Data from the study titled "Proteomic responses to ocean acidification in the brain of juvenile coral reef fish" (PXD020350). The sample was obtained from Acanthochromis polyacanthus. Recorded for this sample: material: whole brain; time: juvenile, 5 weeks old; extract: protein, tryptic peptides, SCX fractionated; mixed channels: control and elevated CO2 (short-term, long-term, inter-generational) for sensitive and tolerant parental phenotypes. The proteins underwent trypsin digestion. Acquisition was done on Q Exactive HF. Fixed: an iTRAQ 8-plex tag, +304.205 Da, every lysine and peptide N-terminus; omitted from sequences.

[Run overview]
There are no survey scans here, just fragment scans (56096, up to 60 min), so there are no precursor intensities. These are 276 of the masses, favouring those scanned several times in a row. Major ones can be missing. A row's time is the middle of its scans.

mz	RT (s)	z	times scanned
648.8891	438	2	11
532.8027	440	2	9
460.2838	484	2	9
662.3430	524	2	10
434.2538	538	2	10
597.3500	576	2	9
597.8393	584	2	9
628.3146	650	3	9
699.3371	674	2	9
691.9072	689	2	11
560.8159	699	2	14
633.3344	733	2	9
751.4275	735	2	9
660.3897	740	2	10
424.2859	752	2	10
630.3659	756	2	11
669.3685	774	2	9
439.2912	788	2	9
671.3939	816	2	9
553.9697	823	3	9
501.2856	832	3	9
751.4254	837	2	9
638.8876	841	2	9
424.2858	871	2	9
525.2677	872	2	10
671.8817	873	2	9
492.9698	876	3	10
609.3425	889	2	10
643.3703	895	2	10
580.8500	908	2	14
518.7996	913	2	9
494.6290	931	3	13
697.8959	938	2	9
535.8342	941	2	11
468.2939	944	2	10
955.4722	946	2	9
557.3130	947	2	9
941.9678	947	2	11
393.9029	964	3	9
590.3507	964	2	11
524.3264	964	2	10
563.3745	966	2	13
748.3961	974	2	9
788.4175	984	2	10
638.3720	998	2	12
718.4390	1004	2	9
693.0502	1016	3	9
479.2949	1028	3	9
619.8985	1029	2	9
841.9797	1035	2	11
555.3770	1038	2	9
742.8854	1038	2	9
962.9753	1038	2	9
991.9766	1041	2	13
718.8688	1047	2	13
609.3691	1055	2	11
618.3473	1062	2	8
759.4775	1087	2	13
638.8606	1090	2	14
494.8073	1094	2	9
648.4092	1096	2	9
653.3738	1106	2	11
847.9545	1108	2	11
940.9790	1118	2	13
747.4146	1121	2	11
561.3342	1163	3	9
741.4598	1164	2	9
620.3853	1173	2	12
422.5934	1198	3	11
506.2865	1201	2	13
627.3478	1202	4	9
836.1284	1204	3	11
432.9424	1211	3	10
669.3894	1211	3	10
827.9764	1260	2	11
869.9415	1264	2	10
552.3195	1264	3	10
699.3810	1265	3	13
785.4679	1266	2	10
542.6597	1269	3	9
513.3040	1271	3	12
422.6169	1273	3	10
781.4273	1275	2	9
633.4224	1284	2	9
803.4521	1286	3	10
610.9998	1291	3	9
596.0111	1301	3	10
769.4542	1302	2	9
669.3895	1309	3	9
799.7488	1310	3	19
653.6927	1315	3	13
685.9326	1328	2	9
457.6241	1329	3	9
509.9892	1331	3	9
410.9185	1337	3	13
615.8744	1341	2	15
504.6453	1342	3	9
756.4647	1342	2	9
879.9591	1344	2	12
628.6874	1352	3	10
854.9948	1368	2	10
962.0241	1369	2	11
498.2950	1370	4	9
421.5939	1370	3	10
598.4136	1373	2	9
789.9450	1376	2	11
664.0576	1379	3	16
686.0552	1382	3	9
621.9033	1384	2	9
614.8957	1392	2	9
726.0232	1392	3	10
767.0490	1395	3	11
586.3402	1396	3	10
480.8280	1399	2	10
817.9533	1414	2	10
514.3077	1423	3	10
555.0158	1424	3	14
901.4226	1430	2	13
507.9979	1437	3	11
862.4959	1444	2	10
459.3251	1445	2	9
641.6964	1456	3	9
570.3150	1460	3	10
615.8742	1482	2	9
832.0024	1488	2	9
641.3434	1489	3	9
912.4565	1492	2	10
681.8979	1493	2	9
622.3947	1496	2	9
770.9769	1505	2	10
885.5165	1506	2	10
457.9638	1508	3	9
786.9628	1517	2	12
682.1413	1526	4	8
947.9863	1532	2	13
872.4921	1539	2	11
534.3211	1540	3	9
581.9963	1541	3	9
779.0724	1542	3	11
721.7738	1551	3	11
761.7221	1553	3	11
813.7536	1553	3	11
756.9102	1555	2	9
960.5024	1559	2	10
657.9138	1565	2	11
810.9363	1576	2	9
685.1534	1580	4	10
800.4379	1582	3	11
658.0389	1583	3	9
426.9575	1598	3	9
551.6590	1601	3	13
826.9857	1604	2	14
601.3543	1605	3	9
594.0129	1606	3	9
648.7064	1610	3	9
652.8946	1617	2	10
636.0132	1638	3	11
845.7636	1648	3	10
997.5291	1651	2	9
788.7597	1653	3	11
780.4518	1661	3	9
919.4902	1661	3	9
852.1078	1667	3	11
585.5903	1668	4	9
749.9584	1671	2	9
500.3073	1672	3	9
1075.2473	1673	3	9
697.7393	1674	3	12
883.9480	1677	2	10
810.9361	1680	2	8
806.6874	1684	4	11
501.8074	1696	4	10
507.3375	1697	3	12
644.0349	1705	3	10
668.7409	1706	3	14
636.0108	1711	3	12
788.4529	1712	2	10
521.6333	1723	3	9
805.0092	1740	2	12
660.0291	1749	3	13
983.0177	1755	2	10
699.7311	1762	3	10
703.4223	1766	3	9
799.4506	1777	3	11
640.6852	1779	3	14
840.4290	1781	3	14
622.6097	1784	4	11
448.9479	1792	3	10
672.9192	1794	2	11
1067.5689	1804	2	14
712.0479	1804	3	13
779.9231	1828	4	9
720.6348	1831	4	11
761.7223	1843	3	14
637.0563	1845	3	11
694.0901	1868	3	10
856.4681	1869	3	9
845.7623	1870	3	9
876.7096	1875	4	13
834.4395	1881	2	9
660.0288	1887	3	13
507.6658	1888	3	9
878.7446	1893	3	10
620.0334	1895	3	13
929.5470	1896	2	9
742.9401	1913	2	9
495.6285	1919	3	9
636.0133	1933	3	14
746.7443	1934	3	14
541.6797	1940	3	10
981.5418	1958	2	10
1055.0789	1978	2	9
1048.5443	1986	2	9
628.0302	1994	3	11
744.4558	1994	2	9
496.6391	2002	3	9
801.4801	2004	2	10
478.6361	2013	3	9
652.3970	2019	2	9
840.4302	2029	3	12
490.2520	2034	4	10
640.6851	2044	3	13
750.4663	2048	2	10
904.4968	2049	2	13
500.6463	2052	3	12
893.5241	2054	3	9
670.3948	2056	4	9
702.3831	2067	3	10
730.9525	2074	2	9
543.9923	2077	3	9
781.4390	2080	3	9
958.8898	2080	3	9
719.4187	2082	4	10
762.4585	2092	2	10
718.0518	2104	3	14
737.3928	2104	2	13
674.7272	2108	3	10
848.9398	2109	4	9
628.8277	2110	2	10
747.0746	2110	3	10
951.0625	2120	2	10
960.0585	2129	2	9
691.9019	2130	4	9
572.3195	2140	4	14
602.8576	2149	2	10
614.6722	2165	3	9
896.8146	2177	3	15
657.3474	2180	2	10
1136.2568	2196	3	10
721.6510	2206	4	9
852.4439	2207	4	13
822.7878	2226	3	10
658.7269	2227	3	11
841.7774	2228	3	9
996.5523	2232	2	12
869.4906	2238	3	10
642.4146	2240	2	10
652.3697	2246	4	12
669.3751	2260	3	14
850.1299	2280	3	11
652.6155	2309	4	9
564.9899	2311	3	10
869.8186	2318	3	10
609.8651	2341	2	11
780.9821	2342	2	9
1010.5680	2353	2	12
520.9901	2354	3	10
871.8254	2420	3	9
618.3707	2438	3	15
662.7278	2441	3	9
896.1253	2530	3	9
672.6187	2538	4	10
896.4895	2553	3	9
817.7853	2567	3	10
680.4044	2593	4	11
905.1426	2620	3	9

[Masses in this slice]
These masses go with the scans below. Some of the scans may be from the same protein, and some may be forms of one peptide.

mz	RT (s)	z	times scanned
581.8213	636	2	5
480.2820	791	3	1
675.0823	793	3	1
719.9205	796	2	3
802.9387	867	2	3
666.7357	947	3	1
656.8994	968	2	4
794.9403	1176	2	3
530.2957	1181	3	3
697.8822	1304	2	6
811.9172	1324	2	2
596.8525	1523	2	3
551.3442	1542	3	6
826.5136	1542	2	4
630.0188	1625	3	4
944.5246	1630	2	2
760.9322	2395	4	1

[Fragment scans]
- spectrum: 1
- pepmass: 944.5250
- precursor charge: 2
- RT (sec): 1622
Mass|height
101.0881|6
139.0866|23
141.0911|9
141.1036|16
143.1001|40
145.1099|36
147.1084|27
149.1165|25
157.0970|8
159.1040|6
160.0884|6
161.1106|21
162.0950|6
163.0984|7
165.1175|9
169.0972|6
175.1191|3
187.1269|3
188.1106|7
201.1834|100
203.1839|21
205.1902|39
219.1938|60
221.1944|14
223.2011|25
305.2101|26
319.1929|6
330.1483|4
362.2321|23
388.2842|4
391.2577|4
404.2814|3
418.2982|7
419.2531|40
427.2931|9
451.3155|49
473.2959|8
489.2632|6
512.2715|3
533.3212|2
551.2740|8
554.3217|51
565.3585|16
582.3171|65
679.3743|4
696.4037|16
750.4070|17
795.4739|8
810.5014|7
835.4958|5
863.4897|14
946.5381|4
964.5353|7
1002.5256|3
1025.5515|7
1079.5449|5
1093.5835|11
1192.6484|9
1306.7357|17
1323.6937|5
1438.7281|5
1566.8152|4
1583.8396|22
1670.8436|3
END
Ions assigned:
451.3155: y1 +K
565.3585: y2 +N
696.4037: y3 +M
795.4739: y4 +V
1025.5515: y6 +TE
1306.7357: y9 +PAL
362.2321: b1 +G
419.2531: b2 +G
582.3171: b3 +Y
679.3743: b4 +P
750.4070: b5 +A
863.4897: b6 +L
964.5353: b7 +T
1093.5835: b8 +E
1192.6484: b9 +V
1323.6937: b10 +M
946.5381: b7-H2O
391.2577: a2
554.3217: a3
835.4958: a6
512.2715: int. PALTE
305.2101: intact tag
Match: GGYPALTEVMNK
ID confidence: 0.99
Source protein: Nipsnap homolog 2 (A0A3Q1GER7)

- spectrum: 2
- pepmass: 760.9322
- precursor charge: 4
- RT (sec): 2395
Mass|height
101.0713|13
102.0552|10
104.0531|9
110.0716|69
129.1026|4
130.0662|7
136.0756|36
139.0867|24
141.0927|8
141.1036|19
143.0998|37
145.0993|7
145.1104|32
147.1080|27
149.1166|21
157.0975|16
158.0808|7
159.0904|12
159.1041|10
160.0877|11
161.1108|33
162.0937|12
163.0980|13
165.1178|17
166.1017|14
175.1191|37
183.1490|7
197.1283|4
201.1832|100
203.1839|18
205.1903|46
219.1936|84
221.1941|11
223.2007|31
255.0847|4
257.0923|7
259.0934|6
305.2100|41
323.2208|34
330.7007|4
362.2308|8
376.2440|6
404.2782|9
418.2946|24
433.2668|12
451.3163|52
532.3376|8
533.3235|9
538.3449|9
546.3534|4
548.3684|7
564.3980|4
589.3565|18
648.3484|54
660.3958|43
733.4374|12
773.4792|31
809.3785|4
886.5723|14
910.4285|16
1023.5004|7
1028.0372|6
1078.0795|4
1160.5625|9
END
Ions assigned:
175.1191: y1 +R
809.3785: y6
910.4285: y7 +T
1023.5004: y8 +L
1160.5625: y9 +H
1028.0372: y14 2+
362.2308: b1 +G
433.2668: b2 +A
532.3376: b3 +V
589.3565: b4 +G
660.3958: b5 +A
773.4792: b6 +L
886.5723: b7 +L
102.0552: Imm-E
110.0716: Imm-H
136.0756: Imm-Y
305.2100: intact tag
Match: GAVGALLVYDIAKHLTYENVER picked at isotope +1
ID confidence: 0.99
Source protein: small monomeric GTPase (A0A3Q1FWE0)

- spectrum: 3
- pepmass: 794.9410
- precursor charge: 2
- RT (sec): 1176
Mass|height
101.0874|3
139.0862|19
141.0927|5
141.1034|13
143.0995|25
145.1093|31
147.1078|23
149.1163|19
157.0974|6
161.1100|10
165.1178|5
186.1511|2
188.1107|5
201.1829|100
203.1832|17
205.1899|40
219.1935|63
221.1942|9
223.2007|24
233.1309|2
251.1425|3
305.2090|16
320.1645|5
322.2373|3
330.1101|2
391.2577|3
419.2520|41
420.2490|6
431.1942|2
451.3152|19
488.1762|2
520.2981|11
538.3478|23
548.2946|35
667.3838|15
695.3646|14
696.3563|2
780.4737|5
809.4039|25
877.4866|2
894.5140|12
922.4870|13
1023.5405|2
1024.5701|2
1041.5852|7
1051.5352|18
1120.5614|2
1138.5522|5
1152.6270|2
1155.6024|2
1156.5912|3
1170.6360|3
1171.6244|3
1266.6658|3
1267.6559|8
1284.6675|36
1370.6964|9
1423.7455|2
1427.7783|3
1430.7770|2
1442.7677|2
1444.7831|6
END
Ions assigned:
451.3152: y1 +K
538.3478: y2 +S
667.3838: y3 +E
780.4737: y4 +L
894.5140: y5 +N
1041.5852: y6 +F
1170.6360: y7 +E
419.2520: b1 +N
548.2946: b2 +E
695.3646: b3 +F
809.4039: b4 +N
922.4870: b5 +L
1051.5352: b6 +E
1138.5522: b7 +S
877.4866: y5-NH3
1024.5701: y6-NH3
1152.6270: y7-H2O
1120.5614: b7-H2O
391.2577: a1
520.2981: a2
1023.5405: a6
305.2090: intact tag
Match: NEFNLESK
ID confidence: 0.99
Source protein: small monomeric GTPase (A0A3Q1FWE0)

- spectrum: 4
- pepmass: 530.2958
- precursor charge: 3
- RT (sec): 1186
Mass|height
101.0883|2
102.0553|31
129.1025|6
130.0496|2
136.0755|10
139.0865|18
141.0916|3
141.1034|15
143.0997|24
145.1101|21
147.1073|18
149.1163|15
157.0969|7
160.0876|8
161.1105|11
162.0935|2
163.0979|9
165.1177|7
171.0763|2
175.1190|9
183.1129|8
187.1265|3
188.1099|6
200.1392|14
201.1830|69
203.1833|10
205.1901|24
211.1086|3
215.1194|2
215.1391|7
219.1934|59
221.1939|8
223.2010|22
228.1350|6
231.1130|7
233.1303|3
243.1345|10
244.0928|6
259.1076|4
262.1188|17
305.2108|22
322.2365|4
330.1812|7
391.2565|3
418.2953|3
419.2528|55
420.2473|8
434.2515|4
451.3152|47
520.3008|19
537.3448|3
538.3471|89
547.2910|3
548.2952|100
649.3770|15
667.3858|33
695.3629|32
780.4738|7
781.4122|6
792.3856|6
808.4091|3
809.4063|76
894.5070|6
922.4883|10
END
Same neutral mass as scan 3, in a different charge state and at about the same time. Shared peaks include scan 3's b3, b4, b5, y1, y2, y3, y4 and y5.
Ions assigned:
451.3152: y1 +K
538.3471: y2 +S
667.3858: y3 +E
780.4738: y4 +L
894.5070: y5 +N
419.2528: b1 +N
548.2952: b2 +E
695.3629: b3 +F
809.4063: b4 +N
922.4883: b5 +L
649.3770: y3-H2O
792.3856: b4-NH3
391.2565: a1
520.3008: a2
781.4122: a4
200.1392: int. NL-CO
215.1391: int. LE-CO
228.1350: int. NL
243.1345: int. LE
262.1188: int. FN
102.0553: Imm-E
305.2108: intact tag
Match: NEFNLESK
ID confidence: 0.99
Source protein: small monomeric GTPase (A0A3Q1FWE0)

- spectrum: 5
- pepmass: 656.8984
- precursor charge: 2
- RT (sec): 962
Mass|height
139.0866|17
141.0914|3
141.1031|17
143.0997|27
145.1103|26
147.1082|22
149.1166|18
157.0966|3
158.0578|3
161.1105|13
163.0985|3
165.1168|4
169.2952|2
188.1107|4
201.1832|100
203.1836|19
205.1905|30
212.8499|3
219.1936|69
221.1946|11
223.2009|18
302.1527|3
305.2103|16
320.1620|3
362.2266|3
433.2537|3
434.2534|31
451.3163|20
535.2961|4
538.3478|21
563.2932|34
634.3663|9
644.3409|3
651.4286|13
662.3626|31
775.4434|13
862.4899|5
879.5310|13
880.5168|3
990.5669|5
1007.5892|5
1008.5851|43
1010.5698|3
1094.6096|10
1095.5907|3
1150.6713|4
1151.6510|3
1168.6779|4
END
Ions assigned: none
Match: not identified

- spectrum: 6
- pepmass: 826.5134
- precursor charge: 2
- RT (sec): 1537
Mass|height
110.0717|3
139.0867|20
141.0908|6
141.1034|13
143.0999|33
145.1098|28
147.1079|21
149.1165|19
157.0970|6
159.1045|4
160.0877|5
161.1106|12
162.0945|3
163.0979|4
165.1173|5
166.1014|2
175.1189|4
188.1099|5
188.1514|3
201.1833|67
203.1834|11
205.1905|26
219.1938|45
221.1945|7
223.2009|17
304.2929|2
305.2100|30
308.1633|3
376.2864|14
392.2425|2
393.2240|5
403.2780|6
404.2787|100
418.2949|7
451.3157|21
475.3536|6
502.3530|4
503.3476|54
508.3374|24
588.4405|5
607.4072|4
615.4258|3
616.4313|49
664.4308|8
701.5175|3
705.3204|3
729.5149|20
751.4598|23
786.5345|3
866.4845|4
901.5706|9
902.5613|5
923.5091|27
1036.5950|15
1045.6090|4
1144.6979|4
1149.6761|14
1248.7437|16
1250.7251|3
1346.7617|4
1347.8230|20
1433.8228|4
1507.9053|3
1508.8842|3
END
Ions assigned:
451.3157: y1 +K
508.3374: y2 +G
607.4072: y3 +V
664.4308: y4 +G
751.4598: y5 +S
866.4845: y6 +D
923.5091: y7 +G
1036.5950: y8 +I
1149.6761: y9 +L
1248.7437: y10 +V
404.2787: b1 +V
503.3476: b2 +V
616.4313: b3 +L
729.5149: b4 +I
786.5345: b5 +G
901.5706: b6 +D
1045.6090: b8 +SG
1144.6979: b9 +V
376.2864: a1
475.3536: a2
588.4405: a3
701.5175: a4
157.0970: int. GV
305.2100: intact tag
Match: VVLIGDSGVGK
ID confidence: 0.99
Source protein: small monomeric GTPase (A0A3Q1FWE0)

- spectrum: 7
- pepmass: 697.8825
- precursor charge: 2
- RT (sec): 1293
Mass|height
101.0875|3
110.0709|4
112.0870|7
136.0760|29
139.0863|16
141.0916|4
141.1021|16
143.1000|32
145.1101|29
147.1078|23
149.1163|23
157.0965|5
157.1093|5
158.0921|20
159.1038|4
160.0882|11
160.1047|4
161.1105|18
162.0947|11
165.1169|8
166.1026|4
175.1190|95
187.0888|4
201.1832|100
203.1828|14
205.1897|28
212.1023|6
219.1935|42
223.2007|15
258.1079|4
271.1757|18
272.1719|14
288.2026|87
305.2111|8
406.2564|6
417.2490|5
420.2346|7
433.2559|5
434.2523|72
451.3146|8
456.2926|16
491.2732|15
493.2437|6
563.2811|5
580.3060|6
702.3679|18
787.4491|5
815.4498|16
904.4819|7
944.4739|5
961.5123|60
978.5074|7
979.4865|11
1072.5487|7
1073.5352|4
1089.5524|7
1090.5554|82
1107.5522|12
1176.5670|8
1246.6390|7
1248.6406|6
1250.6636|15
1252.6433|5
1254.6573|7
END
Ions assigned:
175.1190: y1 +R
288.2026: y2 +L
417.2490: y3 +E
580.3060: y4 +Y
904.4819: y7 +PNI
961.5123: y8 +G
434.2523: b1 +E
491.2732: b2 +G
702.3679: b4 +PN
815.4498: b5 +I
978.5074: b6 +Y
1107.5522: b7 +E
157.1093: y1-H2O
158.0921: y1-NH3
271.1757: y2-NH3
563.2811: y4-NH3
944.4739: y8-NH3
1089.5524: b7-H2O
406.2564: a1
212.1023: int. PN
112.0870: Imm-R-NH3
136.0760: Imm-Y
305.2111: intact tag
Match: EGPNIYELR
ID confidence: 0.99
Source protein: Nipsnap homolog 2 (A0A3Q1GER7)

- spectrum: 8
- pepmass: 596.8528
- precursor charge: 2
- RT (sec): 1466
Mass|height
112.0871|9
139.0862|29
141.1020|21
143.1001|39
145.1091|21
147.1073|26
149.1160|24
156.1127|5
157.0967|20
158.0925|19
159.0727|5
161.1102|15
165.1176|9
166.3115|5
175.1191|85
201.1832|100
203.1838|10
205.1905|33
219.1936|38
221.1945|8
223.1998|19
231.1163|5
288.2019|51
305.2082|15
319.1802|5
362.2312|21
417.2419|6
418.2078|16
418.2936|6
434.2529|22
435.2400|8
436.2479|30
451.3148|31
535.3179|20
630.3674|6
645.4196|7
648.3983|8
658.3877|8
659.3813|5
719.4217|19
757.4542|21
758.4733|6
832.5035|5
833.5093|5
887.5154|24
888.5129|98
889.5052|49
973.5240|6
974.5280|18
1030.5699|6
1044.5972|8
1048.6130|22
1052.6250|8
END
Ions assigned:
175.1191: y1 +R
288.2019: y2 +L
417.2419: y3 +E
658.3877: y5 +LQ
757.4542: y6 +V
436.2479: b1 +M
535.3179: b2 +V
648.3983: b3 +L
158.0925: y1-NH3
112.0871: Imm-R-NH3
305.2082: intact tag
Match: MVLQELR
ID confidence: 0.99
Source protein: Ubiquitin-conjugating enzyme E2 variant 1 (A0A3Q1GAP8)

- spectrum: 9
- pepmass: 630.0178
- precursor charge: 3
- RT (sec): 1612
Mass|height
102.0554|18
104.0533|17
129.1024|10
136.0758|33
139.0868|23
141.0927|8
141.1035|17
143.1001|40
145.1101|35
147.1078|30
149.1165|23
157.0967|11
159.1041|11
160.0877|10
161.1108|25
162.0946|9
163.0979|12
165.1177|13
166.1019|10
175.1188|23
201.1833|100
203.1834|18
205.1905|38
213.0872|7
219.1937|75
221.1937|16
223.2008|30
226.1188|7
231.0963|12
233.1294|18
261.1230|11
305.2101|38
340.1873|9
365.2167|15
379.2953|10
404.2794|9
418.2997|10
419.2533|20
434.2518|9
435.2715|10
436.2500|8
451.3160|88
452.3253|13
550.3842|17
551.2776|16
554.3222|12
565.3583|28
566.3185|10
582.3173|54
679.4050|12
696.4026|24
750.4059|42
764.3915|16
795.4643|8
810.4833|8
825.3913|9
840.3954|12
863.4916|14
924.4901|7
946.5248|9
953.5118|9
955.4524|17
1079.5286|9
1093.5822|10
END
Same neutral mass as scan 1, at another charge and at about the same time. Shared peaks include that scan's b3, b5, b6, b8, y1, y2, y3 and y4.
Ions assigned:
451.3160: y1 +K
565.3583: y2 +N
696.4026: y3 +M
795.4643: y4 +V
436.2500: y9 3+
419.2533: b2 +GG
582.3173: b3 +Y
750.4059: b5 +PA
863.4916: b6 +L
1093.5822: b8 +TE
340.1873: y3-NH3 2+
946.5248: b7-H2O
554.3222: a3
102.0554: Imm-E
104.0533: Imm-M
136.0758: Imm-Y
305.2101: intact tag
Match: GGYPALTEVMNK
ID confidence: 0.99
Source protein: Nipsnap homolog 2 (A0A3Q1GER7)

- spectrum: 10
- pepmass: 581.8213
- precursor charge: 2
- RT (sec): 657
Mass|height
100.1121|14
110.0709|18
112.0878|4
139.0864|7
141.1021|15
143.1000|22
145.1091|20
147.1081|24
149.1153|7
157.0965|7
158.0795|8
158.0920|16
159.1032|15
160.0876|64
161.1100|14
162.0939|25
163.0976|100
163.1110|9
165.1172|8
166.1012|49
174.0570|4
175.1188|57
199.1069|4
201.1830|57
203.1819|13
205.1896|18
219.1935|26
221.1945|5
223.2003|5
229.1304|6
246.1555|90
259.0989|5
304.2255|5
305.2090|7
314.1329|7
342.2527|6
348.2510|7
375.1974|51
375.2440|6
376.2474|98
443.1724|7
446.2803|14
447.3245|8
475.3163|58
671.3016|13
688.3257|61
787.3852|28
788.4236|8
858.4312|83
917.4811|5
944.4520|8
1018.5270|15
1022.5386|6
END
Ions assigned:
175.1188: y1 +R
246.1555: y2 +A
375.1974: y3 +E
688.3257: y6 +PTD
787.3852: y7 +V
376.2474: b1 +A
475.3163: b2 +V
917.4811: b6
158.0920: y1-NH3
229.1304: y2-NH3
671.3016: y6-NH3
348.2510: a1
447.3245: a2
199.1069: int. PT
314.1329: int. PTD
443.1724: int. PTDE
112.0878: Imm-R-NH3
305.2090: intact tag
Match: AVPTDEAR
ID confidence: 0.98
Source protein: small monomeric GTPase (A0A3Q1FWE0)

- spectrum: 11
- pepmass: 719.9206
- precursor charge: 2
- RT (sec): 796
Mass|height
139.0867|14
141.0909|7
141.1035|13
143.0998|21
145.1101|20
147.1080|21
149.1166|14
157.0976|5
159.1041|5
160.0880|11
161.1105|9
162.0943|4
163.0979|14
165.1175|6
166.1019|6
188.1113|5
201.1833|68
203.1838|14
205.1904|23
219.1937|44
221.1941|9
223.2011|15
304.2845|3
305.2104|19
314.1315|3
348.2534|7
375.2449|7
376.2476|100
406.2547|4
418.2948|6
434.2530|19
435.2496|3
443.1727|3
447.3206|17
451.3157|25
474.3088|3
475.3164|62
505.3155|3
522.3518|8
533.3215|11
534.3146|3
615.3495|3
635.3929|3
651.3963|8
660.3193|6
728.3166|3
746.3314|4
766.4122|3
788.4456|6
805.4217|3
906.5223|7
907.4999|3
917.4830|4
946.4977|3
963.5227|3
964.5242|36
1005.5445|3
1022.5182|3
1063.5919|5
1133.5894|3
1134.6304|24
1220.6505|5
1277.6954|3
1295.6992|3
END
Ions assigned:
451.3157: y1 +K
522.3518: y2 +A
651.3963: y3 +E
766.4122: y4 +D
964.5242: y6 +PT
1063.5919: y7 +V
376.2476: b1 +A
475.3164: b2 +V
788.4456: b5 +PTD
917.4830: b6 +E
946.4977: y6-H2O
348.2534: a1
447.3206: a2
314.1315: int. PTD
443.1727: int. PTDE
305.2104: intact tag
Match: AVPTDEAK
ID confidence: 0.99
Source protein: a variant or close relative of small monomeric GTPase (A0A3Q1FWE0)

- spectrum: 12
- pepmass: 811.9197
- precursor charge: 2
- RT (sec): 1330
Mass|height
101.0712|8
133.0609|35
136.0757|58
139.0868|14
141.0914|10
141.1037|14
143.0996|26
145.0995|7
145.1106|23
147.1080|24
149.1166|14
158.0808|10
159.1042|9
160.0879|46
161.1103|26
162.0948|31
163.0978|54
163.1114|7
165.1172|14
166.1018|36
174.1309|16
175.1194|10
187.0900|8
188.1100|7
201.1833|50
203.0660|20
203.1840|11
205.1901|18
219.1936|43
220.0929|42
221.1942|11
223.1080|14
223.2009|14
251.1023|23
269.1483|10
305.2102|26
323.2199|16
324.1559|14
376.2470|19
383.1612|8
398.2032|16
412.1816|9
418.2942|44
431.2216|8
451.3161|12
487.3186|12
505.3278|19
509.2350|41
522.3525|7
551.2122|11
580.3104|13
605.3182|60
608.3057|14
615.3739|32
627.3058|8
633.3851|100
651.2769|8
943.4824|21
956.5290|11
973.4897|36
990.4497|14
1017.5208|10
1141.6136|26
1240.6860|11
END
Ions assigned:
133.0609: y1 +N
220.0929: y2 +S
383.1612: y3 +Y
990.4497: y9
418.2942: b1 +L
505.3278: b2 +S
633.3851: b3 +Q
956.5290: b6 +PPE
1141.6136: b8 +GQ
1240.6860: b9 +V
203.0660: y2-NH3
487.3186: b2-H2O
615.3739: b3-H2O
324.1559: int. PPE
412.1816: int. PEGQ
509.2350: int. PPEGQ
608.3057: int. PPEGQV
101.0712: Imm-Q
136.0757: Imm-Y
305.2102: intact tag
Match: LSQPPEGQVYSN
ID confidence: 0.99
Source protein: Ubiquitin-conjugating enzyme E2 variant 1 (A0A3Q1GAP8)

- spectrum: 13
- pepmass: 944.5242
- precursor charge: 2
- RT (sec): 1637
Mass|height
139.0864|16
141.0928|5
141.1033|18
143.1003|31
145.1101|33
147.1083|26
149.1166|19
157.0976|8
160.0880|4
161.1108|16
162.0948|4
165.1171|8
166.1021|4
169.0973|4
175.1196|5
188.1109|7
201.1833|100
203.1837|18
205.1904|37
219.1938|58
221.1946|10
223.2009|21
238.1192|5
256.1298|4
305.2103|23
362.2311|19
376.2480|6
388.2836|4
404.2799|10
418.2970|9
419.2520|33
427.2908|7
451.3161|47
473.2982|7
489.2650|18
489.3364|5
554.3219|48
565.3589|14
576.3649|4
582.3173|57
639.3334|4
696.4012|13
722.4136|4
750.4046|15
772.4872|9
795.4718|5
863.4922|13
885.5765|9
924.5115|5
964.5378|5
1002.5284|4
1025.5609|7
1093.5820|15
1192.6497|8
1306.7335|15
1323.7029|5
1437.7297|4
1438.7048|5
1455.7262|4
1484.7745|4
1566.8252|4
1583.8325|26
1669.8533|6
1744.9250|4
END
Same precursor as scan 1 and at about the same time. Recurring here: that scan's b9, b10, y1, y2, y3, y4, y6 and y9.
Ions assigned:
451.3161: y1 +K
565.3589: y2 +N
696.4012: y3 +M
795.4718: y4 +V
924.5115: y5 +E
1025.5609: y6 +T
1306.7335: y9 +PAL
362.2311: b1 +G
419.2520: b2 +G
582.3173: b3 +Y
750.4046: b5 +PA
863.4922: b6 +L
964.5378: b7 +T
1093.5820: b8 +E
1192.6497: b9 +V
1323.7029: b10 +M
1437.7297: b11 +N
554.3219: a3
722.4136: a5
305.2103: intact tag
Match: GGYPALTEVMNK
ID confidence: 0.99
Source protein: Nipsnap homolog 2 (A0A3Q1GER7)

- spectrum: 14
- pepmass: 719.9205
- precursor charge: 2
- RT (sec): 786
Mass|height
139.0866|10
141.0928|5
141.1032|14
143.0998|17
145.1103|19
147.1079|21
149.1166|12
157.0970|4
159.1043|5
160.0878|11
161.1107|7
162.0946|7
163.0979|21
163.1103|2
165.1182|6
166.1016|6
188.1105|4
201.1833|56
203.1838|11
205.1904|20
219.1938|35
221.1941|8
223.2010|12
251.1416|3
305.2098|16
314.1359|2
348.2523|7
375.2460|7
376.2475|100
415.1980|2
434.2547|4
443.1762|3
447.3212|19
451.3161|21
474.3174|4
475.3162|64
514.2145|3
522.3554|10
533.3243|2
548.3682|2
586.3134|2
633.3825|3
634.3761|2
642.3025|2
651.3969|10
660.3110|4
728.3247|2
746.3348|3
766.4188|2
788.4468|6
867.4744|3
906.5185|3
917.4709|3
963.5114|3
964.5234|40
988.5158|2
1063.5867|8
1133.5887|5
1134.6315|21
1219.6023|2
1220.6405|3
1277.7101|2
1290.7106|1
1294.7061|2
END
The same precursor as scan 11 and at about the same time. Recurring here: scan 11's b5, b6, y1, y2, y3, y4, y6 and y7.
Ions assigned:
451.3161: y1 +K
522.3554: y2 +A
651.3969: y3 +E
766.4188: y4 +D
867.4744: y5 +T
964.5234: y6 +P
1063.5867: y7 +V
376.2475: b1 +A
475.3162: b2 +V
788.4468: b5 +PTD
917.4709: b6 +E
988.5158: b7 +A
633.3825: y3-H2O
634.3761: y3-NH3
348.2523: a1
447.3212: a2
314.1359: int. PTD
443.1762: int. PTDE
514.2145: int. PTDEA
305.2098: intact tag
Match: AVPTDEAK
ID confidence: 0.99
Source protein: a variant or close relative of small monomeric GTPase (A0A3Q1FWE0)

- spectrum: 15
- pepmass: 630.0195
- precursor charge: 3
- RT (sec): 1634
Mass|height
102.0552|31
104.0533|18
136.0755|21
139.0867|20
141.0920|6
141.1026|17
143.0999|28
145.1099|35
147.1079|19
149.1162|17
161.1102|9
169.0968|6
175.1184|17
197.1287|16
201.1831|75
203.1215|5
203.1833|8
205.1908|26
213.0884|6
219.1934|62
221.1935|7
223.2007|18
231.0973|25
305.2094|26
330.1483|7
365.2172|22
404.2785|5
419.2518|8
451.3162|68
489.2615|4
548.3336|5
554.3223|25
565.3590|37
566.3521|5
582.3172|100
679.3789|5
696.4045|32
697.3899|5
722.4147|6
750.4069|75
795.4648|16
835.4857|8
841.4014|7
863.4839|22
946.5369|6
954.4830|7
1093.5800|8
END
The same neutral mass as scan 1, at another charge and at about the same time. The peaks in common include scan 1's b4, b5, b6, b8, y1, y2, y3 and y4.
Ions assigned:
451.3162: y1 +K
565.3590: y2 +N
696.4045: y3 +M
795.4648: y4 +V
419.2518: b2 +GG
582.3172: b3 +Y
679.3789: b4 +P
750.4069: b5 +A
863.4839: b6 +L
1093.5800: b8 +TE
548.3336: y2-NH3
946.5369: b7-H2O
554.3223: a3
722.4147: a5
141.1026: int. PA-CO
169.0968: int. PA
213.0884: int. TE-H2O
231.0973: int. TE
102.0552: Imm-E
104.0533: Imm-M
136.0755: Imm-Y
305.2094: intact tag
Match: GGYPALTEVMNK
ID confidence: 0.99
Source protein: Nipsnap homolog 2 (A0A3Q1GER7)

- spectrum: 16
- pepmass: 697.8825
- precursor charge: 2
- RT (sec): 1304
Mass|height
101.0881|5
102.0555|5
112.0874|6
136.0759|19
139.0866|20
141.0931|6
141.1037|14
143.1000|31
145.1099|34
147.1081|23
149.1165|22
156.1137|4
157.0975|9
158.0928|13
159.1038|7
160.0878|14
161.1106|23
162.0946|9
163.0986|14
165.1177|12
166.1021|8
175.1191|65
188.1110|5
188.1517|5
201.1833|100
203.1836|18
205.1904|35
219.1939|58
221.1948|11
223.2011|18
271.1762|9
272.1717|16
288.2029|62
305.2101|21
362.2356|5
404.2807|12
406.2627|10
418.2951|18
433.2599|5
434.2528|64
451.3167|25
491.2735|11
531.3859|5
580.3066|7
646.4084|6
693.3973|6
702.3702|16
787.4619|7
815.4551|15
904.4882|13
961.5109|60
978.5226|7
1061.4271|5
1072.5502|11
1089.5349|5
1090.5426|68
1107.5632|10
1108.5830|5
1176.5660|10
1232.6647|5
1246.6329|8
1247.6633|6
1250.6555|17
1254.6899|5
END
The same precursor as scan 7 and at about the same time. Shared peaks include that scan's b5, b6, b7, y1, y2, y4, y7 and y8.
Ions assigned:
175.1191: y1 +R
288.2029: y2 +L
580.3066: y4 +YE
693.3973: y5 +I
904.4882: y7 +PN
961.5109: y8 +G
434.2528: b1 +E
491.2735: b2 +G
702.3702: b4 +PN
815.4551: b5 +I
978.5226: b6 +Y
1107.5632: b7 +E
158.0928: y1-NH3
271.1762: y2-NH3
1090.5426: b7-NH3
406.2627: a1
787.4619: a5
102.0555: Imm-E
112.0874: Imm-R-NH3
136.0759: Imm-Y
305.2101: intact tag
Match: EGPNIYELR
ID confidence: 0.99
Source protein: Nipsnap homolog 2 (A0A3Q1GER7)

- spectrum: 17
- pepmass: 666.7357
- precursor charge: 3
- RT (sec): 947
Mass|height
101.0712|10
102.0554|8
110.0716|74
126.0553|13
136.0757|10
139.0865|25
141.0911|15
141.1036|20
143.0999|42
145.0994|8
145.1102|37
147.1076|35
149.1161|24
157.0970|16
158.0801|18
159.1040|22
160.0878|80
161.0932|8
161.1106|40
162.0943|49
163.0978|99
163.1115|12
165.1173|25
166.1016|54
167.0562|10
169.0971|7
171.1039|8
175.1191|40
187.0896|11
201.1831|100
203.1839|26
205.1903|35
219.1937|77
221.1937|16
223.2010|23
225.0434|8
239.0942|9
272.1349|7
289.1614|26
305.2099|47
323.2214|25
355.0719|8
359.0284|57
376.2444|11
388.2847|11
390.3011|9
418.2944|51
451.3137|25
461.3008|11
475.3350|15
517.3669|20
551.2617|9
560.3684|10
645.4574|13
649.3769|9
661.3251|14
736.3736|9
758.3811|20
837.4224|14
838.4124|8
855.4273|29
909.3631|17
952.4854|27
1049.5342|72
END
Ions assigned:
175.1191: y1 +R
661.3251: y7
758.3811: y8 +P
855.4273: y9 +P
952.4854: y10 +P
1049.5342: y11 +P
418.2944: b1 +I
517.3669: b2 +V
475.3350: b3 2+ +K
837.4224: y9-H2O
838.4124: y9-NH3
390.3011: a1
305.2099: intact tag
Match: IVKPPPPPSSSAGR
ID confidence: 0.99
Source protein: ADAM metallopeptidase domain 17a (A0A3Q1GR32)

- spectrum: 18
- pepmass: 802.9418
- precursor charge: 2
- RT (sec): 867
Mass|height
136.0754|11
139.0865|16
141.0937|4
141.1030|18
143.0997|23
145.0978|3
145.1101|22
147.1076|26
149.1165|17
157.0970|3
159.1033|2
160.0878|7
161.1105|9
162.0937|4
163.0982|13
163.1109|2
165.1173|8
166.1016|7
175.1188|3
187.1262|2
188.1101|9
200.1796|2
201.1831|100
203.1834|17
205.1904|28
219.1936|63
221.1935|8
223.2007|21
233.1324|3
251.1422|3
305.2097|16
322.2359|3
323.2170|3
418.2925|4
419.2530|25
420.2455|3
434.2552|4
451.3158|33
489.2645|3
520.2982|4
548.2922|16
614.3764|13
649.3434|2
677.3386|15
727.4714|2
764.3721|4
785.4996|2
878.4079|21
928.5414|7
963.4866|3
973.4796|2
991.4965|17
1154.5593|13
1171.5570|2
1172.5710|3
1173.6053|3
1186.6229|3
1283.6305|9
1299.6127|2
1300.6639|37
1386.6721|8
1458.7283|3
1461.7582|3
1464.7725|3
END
Ions assigned:
451.3158: y1 +K
614.3764: y2 +Y
727.4714: y3 +L
928.5414: y5 +SN
1186.6229: y7 +EE
419.2530: b1 +N
548.2922: b2 +E
677.3386: b3 +E
764.3721: b4 +S
878.4079: b5 +N
991.4965: b6 +L
1154.5593: b7 +Y
973.4796: b6-H2O
520.2982: a2
649.3434: a3
136.0754: Imm-Y
305.2097: intact tag
Match: NEESNLYK
ID confidence: 0.99
Source protein: Nipsnap homolog 2 (A0A3Q1GER7)

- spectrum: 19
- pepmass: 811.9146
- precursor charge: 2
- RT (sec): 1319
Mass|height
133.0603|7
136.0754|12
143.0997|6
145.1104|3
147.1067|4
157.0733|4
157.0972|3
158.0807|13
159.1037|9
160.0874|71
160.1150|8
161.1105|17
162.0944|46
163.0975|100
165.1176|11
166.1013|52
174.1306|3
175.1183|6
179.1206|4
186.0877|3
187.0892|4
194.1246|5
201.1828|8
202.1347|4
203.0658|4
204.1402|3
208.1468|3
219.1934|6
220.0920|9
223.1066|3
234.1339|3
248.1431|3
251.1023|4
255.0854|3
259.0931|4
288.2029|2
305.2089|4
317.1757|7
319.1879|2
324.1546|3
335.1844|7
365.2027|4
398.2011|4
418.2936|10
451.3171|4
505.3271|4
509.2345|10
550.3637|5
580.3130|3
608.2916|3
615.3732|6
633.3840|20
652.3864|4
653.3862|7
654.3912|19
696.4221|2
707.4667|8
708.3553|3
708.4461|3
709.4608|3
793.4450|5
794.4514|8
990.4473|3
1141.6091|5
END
Same precursor as scan 12 and at about the same time. Recurring here: scan 12's b1, b2, b3, b8, y1, y2 and y9.
Ions assigned:
133.0603: y1 +N
220.0920: y2 +S
990.4473: y9
418.2936: b1 +L
505.3271: b2 +S
633.3840: b3 +Q
1141.6091: b8
203.0658: y2-NH3
615.3732: b3-H2O
136.0754: Imm-Y
305.2089: intact tag
Match: LSQPPEGQVYSN
ID confidence: 0.90
Source protein: Ubiquitin-conjugating enzyme E2 variant 1 (A0A3Q1GAP8)

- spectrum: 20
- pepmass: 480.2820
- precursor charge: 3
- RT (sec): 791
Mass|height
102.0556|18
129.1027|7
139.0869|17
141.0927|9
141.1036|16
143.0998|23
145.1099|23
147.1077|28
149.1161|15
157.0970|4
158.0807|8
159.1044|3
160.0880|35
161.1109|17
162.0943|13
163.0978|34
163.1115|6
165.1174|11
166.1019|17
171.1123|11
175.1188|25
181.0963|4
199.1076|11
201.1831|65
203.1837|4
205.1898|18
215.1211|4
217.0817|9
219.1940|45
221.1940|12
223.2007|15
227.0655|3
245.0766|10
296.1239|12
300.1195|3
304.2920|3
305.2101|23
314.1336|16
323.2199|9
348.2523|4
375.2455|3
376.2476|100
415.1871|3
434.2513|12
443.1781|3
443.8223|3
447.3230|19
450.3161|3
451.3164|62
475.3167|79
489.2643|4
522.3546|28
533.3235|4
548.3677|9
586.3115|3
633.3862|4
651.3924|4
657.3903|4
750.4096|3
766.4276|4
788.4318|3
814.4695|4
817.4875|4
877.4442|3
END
The same neutral mass as scan 14, in a different charge state and at about the same time. Shared peaks include that scan's b1, b2, b5, y1, y2, y3 and y4.
Ions assigned:
451.3164: y1 +K
522.3546: y2 +A
651.3924: y3 +E
766.4276: y4 +D
376.2476: b1 +A
475.3167: b2 +V
788.4318: b5 +PTD
633.3862: y3-H2O
348.2523: a1
447.3230: a2
296.1239: int. PTD-H2O
314.1336: int. PTD
443.1781: int. PTDE
102.0556: Imm-E
305.2101: intact tag
Match: AVPTDEAK
ID confidence: 0.99
Source protein: a variant or close relative of small monomeric GTPase (A0A3Q1FWE0)

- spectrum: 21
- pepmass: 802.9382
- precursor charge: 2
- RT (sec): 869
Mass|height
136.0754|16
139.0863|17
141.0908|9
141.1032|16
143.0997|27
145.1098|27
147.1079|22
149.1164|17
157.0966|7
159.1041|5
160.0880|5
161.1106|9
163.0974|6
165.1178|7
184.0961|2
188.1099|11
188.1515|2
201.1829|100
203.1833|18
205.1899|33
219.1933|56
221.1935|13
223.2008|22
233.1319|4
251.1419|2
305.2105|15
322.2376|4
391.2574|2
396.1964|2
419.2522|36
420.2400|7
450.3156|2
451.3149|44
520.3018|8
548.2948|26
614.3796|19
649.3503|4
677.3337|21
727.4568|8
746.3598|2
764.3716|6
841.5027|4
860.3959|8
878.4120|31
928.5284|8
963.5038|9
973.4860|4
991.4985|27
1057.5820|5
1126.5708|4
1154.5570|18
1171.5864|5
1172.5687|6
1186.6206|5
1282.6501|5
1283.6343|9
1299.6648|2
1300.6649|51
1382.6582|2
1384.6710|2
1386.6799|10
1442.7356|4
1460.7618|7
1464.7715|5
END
The same precursor as scan 18 and at about the same time. Shared peaks include scan 18's b5, b6, b7, y1, y2, y3, y5 and y7.
Ions assigned:
451.3149: y1 +K
614.3796: y2 +Y
727.4568: y3 +L
841.5027: y4 +N
928.5284: y5 +S
1057.5820: y6 +E
1186.6206: y7 +E
419.2522: b1 +N
548.2948: b2 +E
677.3337: b3 +E
764.3716: b4 +S
878.4120: b5 +N
991.4985: b6 +L
1154.5570: b7 +Y
746.3598: b4-H2O
860.3959: b5-H2O
973.4860: b6-H2O
391.2574: a1
520.3018: a2
649.3503: a3
963.5038: a6
136.0754: Imm-Y
305.2105: intact tag
Match: NEESNLYK
ID confidence: 0.99
Source protein: Nipsnap homolog 2 (A0A3Q1GER7)

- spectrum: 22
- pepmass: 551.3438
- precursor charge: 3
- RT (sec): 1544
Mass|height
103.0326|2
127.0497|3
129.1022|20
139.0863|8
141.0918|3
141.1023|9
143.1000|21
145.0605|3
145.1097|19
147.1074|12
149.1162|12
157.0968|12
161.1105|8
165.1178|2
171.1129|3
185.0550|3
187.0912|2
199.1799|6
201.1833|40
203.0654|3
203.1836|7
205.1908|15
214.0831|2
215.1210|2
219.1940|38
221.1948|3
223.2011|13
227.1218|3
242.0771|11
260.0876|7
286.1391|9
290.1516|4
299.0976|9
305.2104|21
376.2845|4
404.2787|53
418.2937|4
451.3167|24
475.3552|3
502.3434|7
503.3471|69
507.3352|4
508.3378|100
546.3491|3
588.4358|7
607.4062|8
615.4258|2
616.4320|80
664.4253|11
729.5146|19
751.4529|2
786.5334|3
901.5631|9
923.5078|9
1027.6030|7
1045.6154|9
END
The same neutral mass as scan 6, at another charge and at about the same time. Shared peaks include that scan's b6, b8, y1, y2, y3, y4, y5 and y7.
Ions assigned:
451.3167: y1 +K
508.3378: y2 +G
607.4062: y3 +V
664.4253: y4 +G
751.4529: y5 +S
923.5078: y7 +GD
404.2787: b1 +V
503.3471: b2 +V
616.4320: b3 +L
729.5146: b4 +I
786.5334: b5 +G
901.5631: b6 +D
1045.6154: b8 +SG
1027.6030: b8-H2O
376.2845: a1
475.3552: a2
588.4358: a3
127.0497: int. SG-H2O
129.1022: int. GV-CO
145.0605: int. SG
157.0968: int. GV
171.1129: int. IG
185.0550: int. DS-H2O
203.0654: int. DS
242.0771: int. GDS-H2O
260.0876: int. GDS
286.1391: int. IGD
305.2104: intact tag
Match: VVLIGDSGVGK
ID confidence: 0.99
Source protein: small monomeric GTPase (A0A3Q1FWE0)

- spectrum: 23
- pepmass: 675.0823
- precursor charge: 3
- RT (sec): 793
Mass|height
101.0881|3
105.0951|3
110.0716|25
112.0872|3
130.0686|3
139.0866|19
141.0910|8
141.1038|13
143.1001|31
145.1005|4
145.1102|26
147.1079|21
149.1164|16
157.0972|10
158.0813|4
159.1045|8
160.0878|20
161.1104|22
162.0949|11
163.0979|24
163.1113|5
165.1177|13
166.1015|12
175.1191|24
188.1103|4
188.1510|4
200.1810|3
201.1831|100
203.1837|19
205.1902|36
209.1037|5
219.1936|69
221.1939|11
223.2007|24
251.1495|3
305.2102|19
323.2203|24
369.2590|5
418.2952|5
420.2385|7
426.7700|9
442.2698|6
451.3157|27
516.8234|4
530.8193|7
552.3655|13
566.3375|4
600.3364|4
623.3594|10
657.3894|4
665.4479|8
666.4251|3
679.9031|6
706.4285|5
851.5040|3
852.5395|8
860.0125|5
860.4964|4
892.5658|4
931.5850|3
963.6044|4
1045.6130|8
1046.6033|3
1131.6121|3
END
Ions assigned:
451.3157: y1 +K
552.3655: y2 +T
665.4479: y3 +L
892.5658: y5 +NL
963.6044: y6 +A
369.2590: b1 2+ +K
852.5395: b2 +D
426.7700: b2 2+
530.8193: b4 2+ +AH
566.3375: b5 2+ +A
623.3594: b6 2+ +N
679.9031: b7 2+ +L
110.0716: Imm-H
305.2102: intact tag
Match: KDAHANLLTK
ID confidence: 0.99
Source protein: Nipsnap homolog 2 (A0A3Q1GER7)

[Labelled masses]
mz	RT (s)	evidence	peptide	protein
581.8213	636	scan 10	AVPTDEAR	small monomeric GTPase (A0A3Q1FWE0)
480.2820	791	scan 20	AVPTDEAK	a variant or close relative of small monomeric GTPase (A0A3Q1FWE0)
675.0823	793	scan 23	KDAHANLLTK	Nipsnap homolog 2 (A0A3Q1GER7)
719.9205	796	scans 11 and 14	AVPTDEAK	a variant or close relative of small monomeric GTPase (A0A3Q1FWE0)
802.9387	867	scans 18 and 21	NEESNLYK	Nipsnap homolog 2 (A0A3Q1GER7)
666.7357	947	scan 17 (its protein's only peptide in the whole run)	IVKPPPPPSSSAGR	ADAM metallopeptidase domain 17a (A0A3Q1GR32) (rests on one peptide)
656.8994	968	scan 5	unknown	-
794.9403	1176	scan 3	NEFNLESK	small monomeric GTPase (A0A3Q1FWE0)
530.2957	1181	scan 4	NEFNLESK	small monomeric GTPase (A0A3Q1FWE0)
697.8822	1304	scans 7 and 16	EGPNIYELR	Nipsnap homolog 2 (A0A3Q1GER7)
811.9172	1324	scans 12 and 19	LSQPPEGQVYSN	Ubiquitin-conjugating enzyme E2 variant 1 (A0A3Q1GAP8)
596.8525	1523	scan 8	MVLQELR	Ubiquitin-conjugating enzyme E2 variant 1 (A0A3Q1GAP8)
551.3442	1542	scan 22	VVLIGDSGVGK	small monomeric GTPase (A0A3Q1FWE0)
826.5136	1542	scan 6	VVLIGDSGVGK	small monomeric GTPase (A0A3Q1FWE0)
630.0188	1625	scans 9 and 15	GGYPALTEVMNK	Nipsnap homolog 2 (A0A3Q1GER7)
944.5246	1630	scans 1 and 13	GGYPALTEVMNK	Nipsnap homolog 2 (A0A3Q1GER7)
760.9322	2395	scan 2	GAVGALLVYDIAKHLTYENVER picked at isotope +1	small monomeric GTPase (A0A3Q1FWE0)

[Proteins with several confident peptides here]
- Scans 1, 7, 9, 13, 15, 16, 18, 21 and 23: 4 peptides of Nipsnap homolog 2 (A0A3Q1GER7). These scans cover residues 58-75, 132-143 and 182-190 of its 286 residues.
- Scans 2, 3, 4, 6, 10, 11, 14, 20 and 22: 5 peptides of small monomeric GTPase (A0A3Q1FWE0) or of its close relatives.
- Scans 8, 12 and 19: 2 peptides of Ubiquitin-conjugating enzyme E2 variant 1 (A0A3Q1GAP8). These scans cover residues 117-123 and 134-145 of its 145 residues.